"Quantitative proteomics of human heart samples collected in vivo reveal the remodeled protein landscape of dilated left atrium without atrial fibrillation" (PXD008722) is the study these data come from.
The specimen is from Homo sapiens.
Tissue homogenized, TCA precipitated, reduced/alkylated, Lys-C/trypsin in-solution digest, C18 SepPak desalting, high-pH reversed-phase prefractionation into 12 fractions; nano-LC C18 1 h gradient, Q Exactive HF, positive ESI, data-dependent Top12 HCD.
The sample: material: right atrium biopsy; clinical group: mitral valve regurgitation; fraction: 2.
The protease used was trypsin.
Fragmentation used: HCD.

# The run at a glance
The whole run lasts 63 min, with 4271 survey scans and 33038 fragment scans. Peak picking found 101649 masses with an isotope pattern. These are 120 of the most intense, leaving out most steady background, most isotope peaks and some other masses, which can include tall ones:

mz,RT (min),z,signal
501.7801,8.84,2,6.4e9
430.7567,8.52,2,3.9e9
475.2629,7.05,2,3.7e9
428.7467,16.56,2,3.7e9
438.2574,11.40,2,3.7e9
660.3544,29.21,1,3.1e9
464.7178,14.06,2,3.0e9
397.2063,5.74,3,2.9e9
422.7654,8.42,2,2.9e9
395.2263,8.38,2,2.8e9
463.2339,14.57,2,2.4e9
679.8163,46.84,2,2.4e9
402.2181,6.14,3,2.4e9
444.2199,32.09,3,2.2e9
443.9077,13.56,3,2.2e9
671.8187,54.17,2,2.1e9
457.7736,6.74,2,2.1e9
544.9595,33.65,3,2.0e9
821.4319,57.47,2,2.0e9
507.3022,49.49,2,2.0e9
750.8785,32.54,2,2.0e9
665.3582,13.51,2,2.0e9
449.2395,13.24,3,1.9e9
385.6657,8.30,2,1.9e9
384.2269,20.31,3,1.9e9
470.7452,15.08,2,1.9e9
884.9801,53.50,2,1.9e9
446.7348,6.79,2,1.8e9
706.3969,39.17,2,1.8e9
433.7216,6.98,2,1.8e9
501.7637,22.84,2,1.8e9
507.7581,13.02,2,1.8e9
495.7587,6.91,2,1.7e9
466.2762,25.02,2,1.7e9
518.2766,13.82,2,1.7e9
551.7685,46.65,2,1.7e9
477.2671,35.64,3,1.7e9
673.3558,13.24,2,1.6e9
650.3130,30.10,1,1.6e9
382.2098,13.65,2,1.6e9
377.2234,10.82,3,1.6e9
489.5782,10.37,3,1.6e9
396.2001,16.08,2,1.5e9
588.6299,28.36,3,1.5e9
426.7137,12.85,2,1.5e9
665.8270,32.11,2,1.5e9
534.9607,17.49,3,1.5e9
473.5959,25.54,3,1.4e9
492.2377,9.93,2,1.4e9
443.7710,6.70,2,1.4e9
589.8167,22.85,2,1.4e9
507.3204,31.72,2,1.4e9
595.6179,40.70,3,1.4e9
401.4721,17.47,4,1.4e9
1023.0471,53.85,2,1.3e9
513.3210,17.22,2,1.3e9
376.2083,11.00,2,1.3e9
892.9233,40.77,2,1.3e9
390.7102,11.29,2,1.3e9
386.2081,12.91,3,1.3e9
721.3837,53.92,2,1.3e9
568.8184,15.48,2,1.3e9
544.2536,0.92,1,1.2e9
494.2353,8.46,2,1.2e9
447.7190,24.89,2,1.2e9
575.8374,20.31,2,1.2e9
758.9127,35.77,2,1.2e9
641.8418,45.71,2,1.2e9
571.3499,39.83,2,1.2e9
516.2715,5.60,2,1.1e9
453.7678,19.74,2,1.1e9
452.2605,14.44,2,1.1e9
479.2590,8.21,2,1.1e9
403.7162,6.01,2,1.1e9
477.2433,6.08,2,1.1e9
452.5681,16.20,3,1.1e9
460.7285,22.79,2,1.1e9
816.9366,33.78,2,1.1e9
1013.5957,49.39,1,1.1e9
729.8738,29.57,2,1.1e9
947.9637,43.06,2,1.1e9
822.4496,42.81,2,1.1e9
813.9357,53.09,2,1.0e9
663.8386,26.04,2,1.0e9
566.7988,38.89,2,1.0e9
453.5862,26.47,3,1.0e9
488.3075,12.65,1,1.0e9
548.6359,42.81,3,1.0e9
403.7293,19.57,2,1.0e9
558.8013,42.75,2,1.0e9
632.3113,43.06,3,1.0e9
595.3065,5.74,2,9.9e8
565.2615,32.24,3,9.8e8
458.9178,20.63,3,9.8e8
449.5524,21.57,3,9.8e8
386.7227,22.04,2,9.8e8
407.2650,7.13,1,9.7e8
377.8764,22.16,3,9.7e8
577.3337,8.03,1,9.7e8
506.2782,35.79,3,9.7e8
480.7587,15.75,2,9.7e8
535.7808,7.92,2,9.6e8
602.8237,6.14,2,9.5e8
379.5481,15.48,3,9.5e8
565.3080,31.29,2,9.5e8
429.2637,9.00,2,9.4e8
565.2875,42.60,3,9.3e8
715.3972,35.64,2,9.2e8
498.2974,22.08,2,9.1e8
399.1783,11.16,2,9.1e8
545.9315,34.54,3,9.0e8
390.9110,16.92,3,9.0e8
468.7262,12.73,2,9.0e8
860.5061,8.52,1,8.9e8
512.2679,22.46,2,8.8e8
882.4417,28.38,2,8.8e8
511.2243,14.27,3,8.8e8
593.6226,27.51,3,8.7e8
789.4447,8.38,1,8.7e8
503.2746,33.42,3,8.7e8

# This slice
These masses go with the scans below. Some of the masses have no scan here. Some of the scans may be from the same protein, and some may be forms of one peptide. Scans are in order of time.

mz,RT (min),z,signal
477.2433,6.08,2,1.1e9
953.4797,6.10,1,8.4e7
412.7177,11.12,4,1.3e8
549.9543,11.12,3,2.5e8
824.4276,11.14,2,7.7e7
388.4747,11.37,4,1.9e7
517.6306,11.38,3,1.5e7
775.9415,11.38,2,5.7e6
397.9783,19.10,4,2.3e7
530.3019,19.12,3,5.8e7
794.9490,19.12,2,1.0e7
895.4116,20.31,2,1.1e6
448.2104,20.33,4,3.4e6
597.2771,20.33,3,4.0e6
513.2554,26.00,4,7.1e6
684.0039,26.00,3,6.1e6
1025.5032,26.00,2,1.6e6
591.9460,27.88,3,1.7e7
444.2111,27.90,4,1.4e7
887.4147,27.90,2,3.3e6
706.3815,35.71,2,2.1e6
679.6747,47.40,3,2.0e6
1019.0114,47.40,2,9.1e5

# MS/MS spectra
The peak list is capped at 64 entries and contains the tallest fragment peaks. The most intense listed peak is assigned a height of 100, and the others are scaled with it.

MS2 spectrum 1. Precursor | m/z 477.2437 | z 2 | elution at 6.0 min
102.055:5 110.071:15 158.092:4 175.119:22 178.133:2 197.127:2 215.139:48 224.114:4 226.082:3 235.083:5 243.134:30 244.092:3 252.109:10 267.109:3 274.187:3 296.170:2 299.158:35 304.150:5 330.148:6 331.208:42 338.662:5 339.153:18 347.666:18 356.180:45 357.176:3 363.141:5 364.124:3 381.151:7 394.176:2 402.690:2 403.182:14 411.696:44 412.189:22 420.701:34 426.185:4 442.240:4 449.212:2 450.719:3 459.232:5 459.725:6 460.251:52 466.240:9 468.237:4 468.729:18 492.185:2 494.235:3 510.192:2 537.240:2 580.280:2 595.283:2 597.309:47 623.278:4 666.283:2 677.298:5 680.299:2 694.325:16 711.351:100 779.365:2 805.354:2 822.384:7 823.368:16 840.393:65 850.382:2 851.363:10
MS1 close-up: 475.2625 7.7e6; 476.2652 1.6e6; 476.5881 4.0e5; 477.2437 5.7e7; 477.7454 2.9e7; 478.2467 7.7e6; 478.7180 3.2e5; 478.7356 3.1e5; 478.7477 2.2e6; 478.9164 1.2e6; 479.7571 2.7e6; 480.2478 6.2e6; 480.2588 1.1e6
ID: IENHEGVR
Posterior probability: 99%
Close rivals: none in contention
Fragment annotation:
y6	711.35
y7	840.39
y4	460.25
a2	215.14
y5	597.31
y6++	356.18
y7-H2O++	411.70
y3	331.21
y5++	299.16
y7++	420.70
b2	243.13
y7-NH3++	412.19
y1	175.12
y6-NH3++	347.67
parent-NH3++	468.73
y6-NH3	694.33
y7-NH3	823.37
immonium H	110.07
internal-NH	252.11
a4	466.24
internal-ENH	381.15
y7-H2O	822.38
internal-ENH-H2O	363.14
immonium E	102.06
y4-H2O	442.24
parent-H2O++	468.24
internal-NH-CO	224.11
y1-NH3	158.09
b5	623.28
b3	357.18
b4	494.24
internal-EN	244.09
internal-EN-H2O	226.08
internal-HE	267.11
y2	274.19
y5-NH3	580.28
b6	680.30
b7	779.37
internal-ENHE	510.19
a5	595.28

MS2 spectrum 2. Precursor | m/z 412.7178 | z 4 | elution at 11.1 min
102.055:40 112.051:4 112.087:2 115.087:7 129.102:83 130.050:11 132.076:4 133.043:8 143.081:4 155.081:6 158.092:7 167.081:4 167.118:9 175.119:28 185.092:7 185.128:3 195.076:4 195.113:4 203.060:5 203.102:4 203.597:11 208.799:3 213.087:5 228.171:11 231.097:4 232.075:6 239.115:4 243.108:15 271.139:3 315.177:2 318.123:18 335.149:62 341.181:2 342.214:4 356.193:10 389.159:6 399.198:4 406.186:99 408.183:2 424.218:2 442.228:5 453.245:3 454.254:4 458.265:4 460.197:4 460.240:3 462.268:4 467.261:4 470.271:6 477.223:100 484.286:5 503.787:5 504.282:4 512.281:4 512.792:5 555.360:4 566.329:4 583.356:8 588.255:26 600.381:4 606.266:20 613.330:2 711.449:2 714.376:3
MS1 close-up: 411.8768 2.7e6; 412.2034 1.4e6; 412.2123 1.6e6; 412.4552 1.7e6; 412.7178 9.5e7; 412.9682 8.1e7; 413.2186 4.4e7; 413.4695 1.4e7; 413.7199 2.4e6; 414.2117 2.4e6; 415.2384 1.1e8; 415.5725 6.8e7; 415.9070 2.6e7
ID: VKNQLKETTEAAC(cam)R
Posterior probability: 95%
Close rivals: KVNQLKETTEAAC(cam)R, probability 5%
These differ by one swap of neighbours.
Fragment annotation (top candidate):
y4	477.22
y3	406.19
y2	335.15
immonium E	102.06
y1	175.12
y5-H2O	588.26
y5	606.27
y2-NH3	318.12
internal-NQ	243.11
b2	228.17
y3++	203.60
internal-NQL	356.19
b5	583.36
immonium C(cam)	133.04
y1-NH3	158.09
internal-AA-CO	115.09
internal-TT-H2O	185.09
internal-AC(cam)	232.08
y3-NH3	389.16
b4	470.27
b9-H2O++	512.79
internal-KNQL	484.29
internal-ET-H2O	213.09
b3	342.21
b5-NH3	566.33
internal-TT	203.10
b8-H2O++	462.27
internal-AA	143.08
a5	555.36
y4++	239.12
internal-ET	231.10
y4-NH3	460.20
b4-NH3	453.25
internal-KETT	460.24
immonium R-NH3	112.09
b11-NH3++	613.33
b6	711.45

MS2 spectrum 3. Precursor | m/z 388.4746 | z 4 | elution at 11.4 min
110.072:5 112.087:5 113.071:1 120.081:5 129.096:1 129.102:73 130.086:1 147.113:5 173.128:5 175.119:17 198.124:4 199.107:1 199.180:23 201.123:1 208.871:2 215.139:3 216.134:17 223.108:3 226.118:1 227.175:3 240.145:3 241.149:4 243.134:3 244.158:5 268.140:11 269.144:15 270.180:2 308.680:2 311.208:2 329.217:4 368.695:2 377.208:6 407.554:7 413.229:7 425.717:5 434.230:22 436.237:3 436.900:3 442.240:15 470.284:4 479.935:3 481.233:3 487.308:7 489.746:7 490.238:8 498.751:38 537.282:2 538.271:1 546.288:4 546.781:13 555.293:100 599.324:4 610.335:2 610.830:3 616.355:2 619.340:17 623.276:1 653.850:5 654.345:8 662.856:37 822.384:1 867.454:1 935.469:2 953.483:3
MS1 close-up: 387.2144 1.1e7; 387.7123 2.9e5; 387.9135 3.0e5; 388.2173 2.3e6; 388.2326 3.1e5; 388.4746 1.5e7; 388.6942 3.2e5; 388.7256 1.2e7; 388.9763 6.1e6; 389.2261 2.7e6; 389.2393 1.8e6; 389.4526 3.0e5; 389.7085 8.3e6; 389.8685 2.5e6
ID: IISKIENHEGVRR
Posterior probability: 99%
Close rivals: none in contention
Fragment annotation:
y9++	555.29
y8++	498.75
y11++	662.86
a2	199.18
y7++	434.23
y1	175.12
internal-SK	216.13
y10++	619.34
y11+++	442.24
y9-NH3++	546.78
y11-NH3++	654.35
y8-NH3++	490.24
y10+++	413.23
y8-H2O++	489.75
b11+++	407.55
y4	487.31
y6++	377.21
immonium H	110.07
immonium R-NH3	112.09
y11-H2O++	653.85
internal-IS-CO	173.13
y4++	244.16
y7-NH3++	425.72
internal-ISK	329.22
y5-NH3	599.32
internal-SK-H2O	198.12
y4-NH3	470.28
y9-H2O++	546.29
y12+++	479.94
b11++	610.83
internal-IE-CO	215.14
internal-IE	243.13
b2	227.18
internal-ISK-H2O	311.21
y6-NH3++	368.70
y5	616.36
y10-H2O++	610.34
y5++	308.68
y7	867.45
internal-IS	201.12

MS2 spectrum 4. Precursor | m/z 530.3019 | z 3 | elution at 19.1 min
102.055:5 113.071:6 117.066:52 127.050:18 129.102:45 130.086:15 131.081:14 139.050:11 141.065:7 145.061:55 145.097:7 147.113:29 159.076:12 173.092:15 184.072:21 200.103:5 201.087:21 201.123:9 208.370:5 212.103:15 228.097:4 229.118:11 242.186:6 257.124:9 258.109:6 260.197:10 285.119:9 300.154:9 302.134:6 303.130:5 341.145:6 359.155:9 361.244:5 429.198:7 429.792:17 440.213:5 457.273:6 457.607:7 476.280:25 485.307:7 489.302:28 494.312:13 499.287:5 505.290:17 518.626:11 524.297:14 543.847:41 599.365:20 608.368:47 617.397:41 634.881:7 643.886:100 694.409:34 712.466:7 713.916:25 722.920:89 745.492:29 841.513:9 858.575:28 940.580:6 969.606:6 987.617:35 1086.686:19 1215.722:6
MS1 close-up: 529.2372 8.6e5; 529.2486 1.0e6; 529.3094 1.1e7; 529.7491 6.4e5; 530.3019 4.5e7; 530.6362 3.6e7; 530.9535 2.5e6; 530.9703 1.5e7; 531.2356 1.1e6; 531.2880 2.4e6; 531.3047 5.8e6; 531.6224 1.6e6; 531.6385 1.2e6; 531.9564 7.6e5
ID: GSGTAEVELKKGATLK
Posterior probability: 99%
Close rivals: none in contention
Fragment annotation:
y12++	643.89
y14++	722.92
b2	145.06
a2	117.07
y11++	608.37
y1-H2O	129.10
y10++	543.85
y6	617.40
y9	987.62
y13++	694.41
y1	147.11
y7	745.49
y8	858.58
y5	489.30
y14-H2O++	713.92
internal-AE	201.09
b3-H2O	184.07
y11-H2O++	599.37
y10	1086.69
b2-H2O	127.05
y8++	429.79
internal-TA	173.09
y1-NH3	130.09
internal-GT-CO	131.08
parent-H2O+++	524.30
y9++	494.31
internal-GT	159.08
internal-EV	229.12
y2	260.20
b4-H2O	285.12
internal-EV-CO	201.12
internal-GTAE	359.16
internal-AEV	300.15
y12-H2O++	634.88
internal-AEVE	429.20
y9-H2O++	485.31
internal-GT-H2O	141.07
internal-TA-CO	145.10
y9-H2O	969.61
y2-H2O	242.19
y11	1215.72
internal-TAE	302.13
y3	361.24
immonium E	102.06
b4	303.13

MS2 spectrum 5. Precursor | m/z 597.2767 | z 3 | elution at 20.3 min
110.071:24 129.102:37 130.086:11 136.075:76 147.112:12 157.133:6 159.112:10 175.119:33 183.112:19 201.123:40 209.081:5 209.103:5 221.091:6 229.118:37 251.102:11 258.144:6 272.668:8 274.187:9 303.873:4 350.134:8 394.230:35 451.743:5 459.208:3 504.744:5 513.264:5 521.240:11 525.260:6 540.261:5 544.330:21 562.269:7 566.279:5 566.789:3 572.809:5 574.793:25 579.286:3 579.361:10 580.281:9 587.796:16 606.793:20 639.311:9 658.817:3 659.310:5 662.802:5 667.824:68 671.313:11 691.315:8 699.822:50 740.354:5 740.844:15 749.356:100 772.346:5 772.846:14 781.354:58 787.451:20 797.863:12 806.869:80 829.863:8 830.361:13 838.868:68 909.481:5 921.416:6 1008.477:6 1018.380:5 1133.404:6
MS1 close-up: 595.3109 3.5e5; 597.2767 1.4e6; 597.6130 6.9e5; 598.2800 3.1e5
ID: IDYGEYM(ox)DKN(deam)NVRR
Posterior probability: 95%
Close rivals: none in contention
Fragment annotation:
y12-CH4SO++	749.36
y13-CH4SO++	806.87
immonium Y	136.08
y11-CH4SO++	667.82
y13++	838.87
y12++	781.35
y11++	699.82
a2	201.12
b2	229.12
y6++	394.23
y1	175.12
y9-CH4SO++	574.79
y4	544.33
y6	787.45
y9++	606.79
y12-NH3++	772.85
y13-NH3++	830.36
y10++	671.31
y12+++	521.24
y10-CH4SO++	639.31
y4++	272.67
y13-H2O++	829.86
y11-NH3++	691.32
internal-YGE	350.13
y8++	525.26
internal-YG	221.09
y12-H2O++	772.35
y10-NH3++	662.80
y7++	451.74

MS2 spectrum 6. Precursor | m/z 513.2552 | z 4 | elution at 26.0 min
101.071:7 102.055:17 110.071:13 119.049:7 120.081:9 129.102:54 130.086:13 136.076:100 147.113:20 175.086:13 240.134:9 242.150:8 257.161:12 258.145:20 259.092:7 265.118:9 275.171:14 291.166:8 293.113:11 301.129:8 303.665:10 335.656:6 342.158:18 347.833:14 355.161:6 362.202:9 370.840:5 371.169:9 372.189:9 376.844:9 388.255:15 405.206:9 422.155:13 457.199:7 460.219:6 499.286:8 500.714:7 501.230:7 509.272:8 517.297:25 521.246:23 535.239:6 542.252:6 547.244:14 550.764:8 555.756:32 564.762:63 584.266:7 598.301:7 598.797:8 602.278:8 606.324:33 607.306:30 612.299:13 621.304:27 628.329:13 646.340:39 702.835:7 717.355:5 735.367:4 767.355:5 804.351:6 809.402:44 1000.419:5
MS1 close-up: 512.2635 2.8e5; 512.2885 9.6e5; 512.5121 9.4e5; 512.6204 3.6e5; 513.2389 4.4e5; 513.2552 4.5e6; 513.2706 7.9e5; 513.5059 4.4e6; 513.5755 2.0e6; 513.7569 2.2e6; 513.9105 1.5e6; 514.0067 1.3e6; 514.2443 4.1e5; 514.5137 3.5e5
ID: KAGDFHRNDSIYEELQK
Posterior probability: 99%
Close rivals: none in contention
Fragment annotation:
immonium Y	136.08
b10++	564.76
y1-H2O	129.10
y6	809.40
y5	646.34
b10-H2O++	555.76
b11++	621.30
y4	517.30
b9++	521.25
y2-NH3	258.15
y1	147.11
immonium E	102.06
y3	388.26
b9+++	347.83
y2	275.17
y1-NH3	130.09
y5-H2O	628.33
internal-YEE	422.16
b11-H2O++	612.30
immonium H	110.07
b3	257.16
internal-YE	293.11
internal-YE-CO	265.12
b3-NH3	240.13
b4	372.19
b10+++	376.84
y6++	405.21
b3-H2O++	120.08
y4-H2O	499.29
internal-LQ	242.15
internal-EE	259.09
immonium Q	101.07
b12++	702.84
b4-NH3	355.16
internal-IYEE	535.24
b13++	767.36

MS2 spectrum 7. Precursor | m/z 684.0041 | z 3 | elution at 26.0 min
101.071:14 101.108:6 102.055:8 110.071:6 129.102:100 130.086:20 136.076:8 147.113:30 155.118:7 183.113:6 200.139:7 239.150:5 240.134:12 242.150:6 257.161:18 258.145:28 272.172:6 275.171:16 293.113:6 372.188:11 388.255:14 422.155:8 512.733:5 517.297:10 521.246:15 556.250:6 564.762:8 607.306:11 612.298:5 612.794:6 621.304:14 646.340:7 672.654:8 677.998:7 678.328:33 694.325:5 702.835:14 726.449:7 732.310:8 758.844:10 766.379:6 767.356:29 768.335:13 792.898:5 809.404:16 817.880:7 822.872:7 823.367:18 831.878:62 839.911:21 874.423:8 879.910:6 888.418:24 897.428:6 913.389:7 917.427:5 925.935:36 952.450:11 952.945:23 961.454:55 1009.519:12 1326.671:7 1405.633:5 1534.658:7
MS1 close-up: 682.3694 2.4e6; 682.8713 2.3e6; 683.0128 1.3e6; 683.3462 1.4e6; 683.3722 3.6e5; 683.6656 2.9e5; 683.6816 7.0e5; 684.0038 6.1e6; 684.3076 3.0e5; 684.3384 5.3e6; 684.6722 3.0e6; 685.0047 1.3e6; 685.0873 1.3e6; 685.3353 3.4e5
The same neutral mass as scan 6, at another charge and at about the same time. Recurring here: scan 6's b12++, b13++, y1, y2, y3, y4, y5 and y6.
ID: KAGDFHRNDSIYEELQK
Posterior probability: 99%
Close rivals: none in contention
Fragment annotation:
y1-H2O	129.10
b14++	831.88
y16++	961.45
y15++	925.94
parent-NH3+++	678.33
y1	147.11
b13++	767.36
y2-NH3	258.15
b15++	888.42
y16-NH3++	952.95
y13++	839.91
y1-NH3	130.09
b14-NH3++	823.37
b3	257.16
y2	275.17
y6	809.40
b9++	521.25
b12++	702.84
b11++	621.30
immonium Q	101.07
y3	388.26
y8	1009.52
b3-NH3	240.13
b16++	952.45
b4	372.19
y4	517.30
b13-NH3++	758.84
b10++	564.76
internal-YEE	422.16
immonium E	102.06
immonium Y	136.08
b14-H2O++	822.87
y5	646.34
b2	200.14
parent-H2O+++	678.00
y12++	766.38
y14++	897.43
immonium H	110.07
b11-NH3++	612.79
internal-LQ	242.15
b15-NH3++	879.91
b10-NH3++	556.25
b2-NH3	183.11
internal-YE	293.11
a1	101.11
y15-NH3++	917.43
b3-H2O	239.15
b11-H2O++	612.30
b12-NH3++	694.33
b9-NH3++	512.73

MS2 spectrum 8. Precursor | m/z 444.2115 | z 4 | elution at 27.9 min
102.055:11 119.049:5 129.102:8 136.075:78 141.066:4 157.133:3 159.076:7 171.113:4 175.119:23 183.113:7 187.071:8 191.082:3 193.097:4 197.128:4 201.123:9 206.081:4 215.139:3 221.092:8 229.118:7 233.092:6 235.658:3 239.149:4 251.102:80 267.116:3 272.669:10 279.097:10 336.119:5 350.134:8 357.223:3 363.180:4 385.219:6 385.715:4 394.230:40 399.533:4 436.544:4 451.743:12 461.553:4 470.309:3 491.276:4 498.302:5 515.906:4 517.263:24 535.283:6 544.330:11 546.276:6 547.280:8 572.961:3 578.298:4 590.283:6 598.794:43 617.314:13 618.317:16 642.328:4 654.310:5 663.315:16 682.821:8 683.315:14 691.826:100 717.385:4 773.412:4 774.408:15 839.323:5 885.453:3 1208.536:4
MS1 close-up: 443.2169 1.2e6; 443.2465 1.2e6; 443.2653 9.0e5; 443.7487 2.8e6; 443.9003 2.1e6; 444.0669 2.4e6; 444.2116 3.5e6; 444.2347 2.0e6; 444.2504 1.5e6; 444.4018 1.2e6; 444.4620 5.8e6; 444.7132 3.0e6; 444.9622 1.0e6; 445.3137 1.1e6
Against scan 5, this peptide measures about 15.99 Da lighter. Shared peaks include that scan's b2, y1, y4, y4++, y6++ and y7++. Moved by the same mass, divided by the ion's charge: that scan's y8++ to 517.26, y9++ to 598.79, y10++ to 663.32, y11++ to 691.83, y12+++ to 515.91.
ID: IDYGEYMDKN(deam)NVRR
Posterior probability: 98%
Close rivals: none in contention
Fragment annotation:
y11++	691.83
internal-DY-CO	251.10
immonium Y	136.08
y9++	598.79
y6++	394.23
y8++	517.26
y1	175.12
y10++	663.32
y11-NH3++	683.32
y7++	451.74
immonium E	102.06
y4	544.33
y4++	272.67
internal-DY	279.10
a2	201.12
internal-YGE	350.13
y11-H2O++	682.82
internal-YG	221.09
internal-GE	187.07
internal-GE-CO	159.08
b2	229.12
y9-NH3++	590.28
internal-DYG	336.12
y10-H2O++	654.31
y11+++	461.55
y5-NH3	642.33
y12+++	515.91
y9+++	399.53
y6-NH3++	385.72
internal-YG-CO	193.10
y7-NH3	885.45

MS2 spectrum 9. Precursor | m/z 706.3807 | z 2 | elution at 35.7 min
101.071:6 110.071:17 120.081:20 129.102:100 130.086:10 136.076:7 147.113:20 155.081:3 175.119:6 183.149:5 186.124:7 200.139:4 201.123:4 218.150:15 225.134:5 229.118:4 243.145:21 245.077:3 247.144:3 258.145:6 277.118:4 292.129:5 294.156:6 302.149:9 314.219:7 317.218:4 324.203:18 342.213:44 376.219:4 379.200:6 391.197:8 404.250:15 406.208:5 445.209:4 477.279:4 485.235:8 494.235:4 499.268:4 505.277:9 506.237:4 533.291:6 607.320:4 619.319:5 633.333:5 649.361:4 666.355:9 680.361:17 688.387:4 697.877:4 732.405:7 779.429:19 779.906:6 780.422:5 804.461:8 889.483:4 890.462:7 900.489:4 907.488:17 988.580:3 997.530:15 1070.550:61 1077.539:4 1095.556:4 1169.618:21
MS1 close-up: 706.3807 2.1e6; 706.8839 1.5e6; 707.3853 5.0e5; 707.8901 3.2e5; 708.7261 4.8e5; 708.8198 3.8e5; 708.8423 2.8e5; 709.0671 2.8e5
ID: GGKVYQVFESVAK
Posterior probability: 99%
Close rivals: none in contention
Fragment annotation:
y1-H2O	129.10
y9	1070.55
b4	342.21
y10	1169.62
b3	243.15
immonium F	120.08
y1	147.11
y7	779.43
b4-H2O	324.20
y6	680.36
y8	907.49
y4	404.25
y2	218.15
y1-NH3	130.09
b5	505.28
internal-VYQ	391.20
a4	314.22
y8-NH3	890.46
internal-GK	186.12
immonium Y	136.08
b7	732.41
immonium Q	101.07
internal-SVA	258.15
y5	533.29
internal-YQ	292.13
b3-H2O	225.13
b6	633.33
y3	317.22
a5	477.28
y2-NH3	201.12
y2-H2O	200.14
b10	1095.56
y8-H2O	889.48
y11++	649.36
b10-H2O	1077.54
internal-FE	277.12
internal-VF	247.14

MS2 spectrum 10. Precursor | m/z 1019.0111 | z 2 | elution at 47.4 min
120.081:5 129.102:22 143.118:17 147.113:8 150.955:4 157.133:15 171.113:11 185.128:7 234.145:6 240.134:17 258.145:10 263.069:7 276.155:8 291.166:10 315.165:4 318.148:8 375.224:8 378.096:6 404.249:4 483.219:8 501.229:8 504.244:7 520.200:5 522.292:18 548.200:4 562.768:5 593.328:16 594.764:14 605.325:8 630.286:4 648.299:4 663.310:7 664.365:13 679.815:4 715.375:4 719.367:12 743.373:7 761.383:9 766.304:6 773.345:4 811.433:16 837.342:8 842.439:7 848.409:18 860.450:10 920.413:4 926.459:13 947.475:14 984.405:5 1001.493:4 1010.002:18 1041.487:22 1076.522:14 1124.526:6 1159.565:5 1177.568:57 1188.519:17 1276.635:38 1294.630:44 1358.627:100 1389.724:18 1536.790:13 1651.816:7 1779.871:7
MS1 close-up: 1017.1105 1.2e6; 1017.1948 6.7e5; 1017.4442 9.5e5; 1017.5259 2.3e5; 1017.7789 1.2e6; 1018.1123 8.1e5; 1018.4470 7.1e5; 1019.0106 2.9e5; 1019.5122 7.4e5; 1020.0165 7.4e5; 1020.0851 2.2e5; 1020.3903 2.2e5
ID: Q(deam)KGADFLVTEVENGGSLGSK
Posterior probability: 98%
Close rivals: none in contention
Fragment annotation:
y12	1177.57
y13	1276.64
y1-H2O	129.10
y14	1389.72
parent-H2O++	1010.00
y9	848.41
internal-LG-CO	143.12
b2-H2O	240.13
y10	947.48
y11	1076.52
y15	1536.79
y8	719.37
internal-LG	171.11
y3	291.17
b8	860.45
b2	258.15
b7	761.38
b5	501.23
y7	605.33
b5-H2O	483.22
y1	147.11
b8-H2O	842.44
y16	1651.82
b7-H2O	743.37
y18	1779.87
y2	234.15
immonium F	120.08
y12-H2O	1159.57
b6-H2O	630.29
b3	315.17
y4	404.25
b6	648.30

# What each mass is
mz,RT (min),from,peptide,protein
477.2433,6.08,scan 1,IENHEGVR,PKM
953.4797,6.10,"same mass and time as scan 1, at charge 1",IENHEGVR,PKM
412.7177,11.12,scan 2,VKNQLKETTEAAC(cam)R,GSTK1
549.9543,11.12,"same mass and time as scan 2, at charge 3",VKNQLKETTEAAC(cam)R,GSTK1
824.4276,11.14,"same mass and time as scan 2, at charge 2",VKNQLKETTEAAC(cam)R,GSTK1
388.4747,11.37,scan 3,IISKIENHEGVRR,PKM
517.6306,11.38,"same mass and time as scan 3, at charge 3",IISKIENHEGVRR,PKM
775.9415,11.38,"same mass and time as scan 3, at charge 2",IISKIENHEGVRR,PKM
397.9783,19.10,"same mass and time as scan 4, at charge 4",GSGTAEVELKKGATLK,PKM
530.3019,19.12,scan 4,GSGTAEVELKKGATLK,PKM
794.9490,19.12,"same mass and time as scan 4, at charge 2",GSGTAEVELKKGATLK,PKM
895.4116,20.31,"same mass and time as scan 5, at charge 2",IDYGEYM(ox)DKN(deam)NVRR,SSBP1
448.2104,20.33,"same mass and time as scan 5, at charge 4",IDYGEYM(ox)DKN(deam)NVRR,SSBP1
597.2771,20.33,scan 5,IDYGEYM(ox)DKN(deam)NVRR,SSBP1
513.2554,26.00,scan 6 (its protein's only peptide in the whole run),KAGDFHRNDSIYEELQK,FHIT (rests on one peptide)
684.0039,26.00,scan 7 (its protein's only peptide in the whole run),KAGDFHRNDSIYEELQK,FHIT (rests on one peptide)
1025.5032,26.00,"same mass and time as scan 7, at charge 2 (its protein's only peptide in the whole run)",KAGDFHRNDSIYEELQK,FHIT (rests on one peptide)
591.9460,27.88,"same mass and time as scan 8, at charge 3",IDYGEYMDKN(deam)NVRR,SSBP1
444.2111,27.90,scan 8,IDYGEYMDKN(deam)NVRR,SSBP1
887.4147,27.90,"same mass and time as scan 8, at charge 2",IDYGEYMDKN(deam)NVRR,SSBP1
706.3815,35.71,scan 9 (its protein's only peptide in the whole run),GGKVYQVFESVAK,COQ5 (rests on one peptide)
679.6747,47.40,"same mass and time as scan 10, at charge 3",Q(deam)KGADFLVTEVENGGSLGSK,PKM
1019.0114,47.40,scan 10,Q(deam)KGADFLVTEVENGGSLGSK,PKM

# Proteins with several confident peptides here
- Scans 1, 3, 4 and 10: 4 peptides of Pyruvate kinase PKM (PKM, P14618). These scans cover residues 126-141, 187-206 and 267-279 of its 531 residues.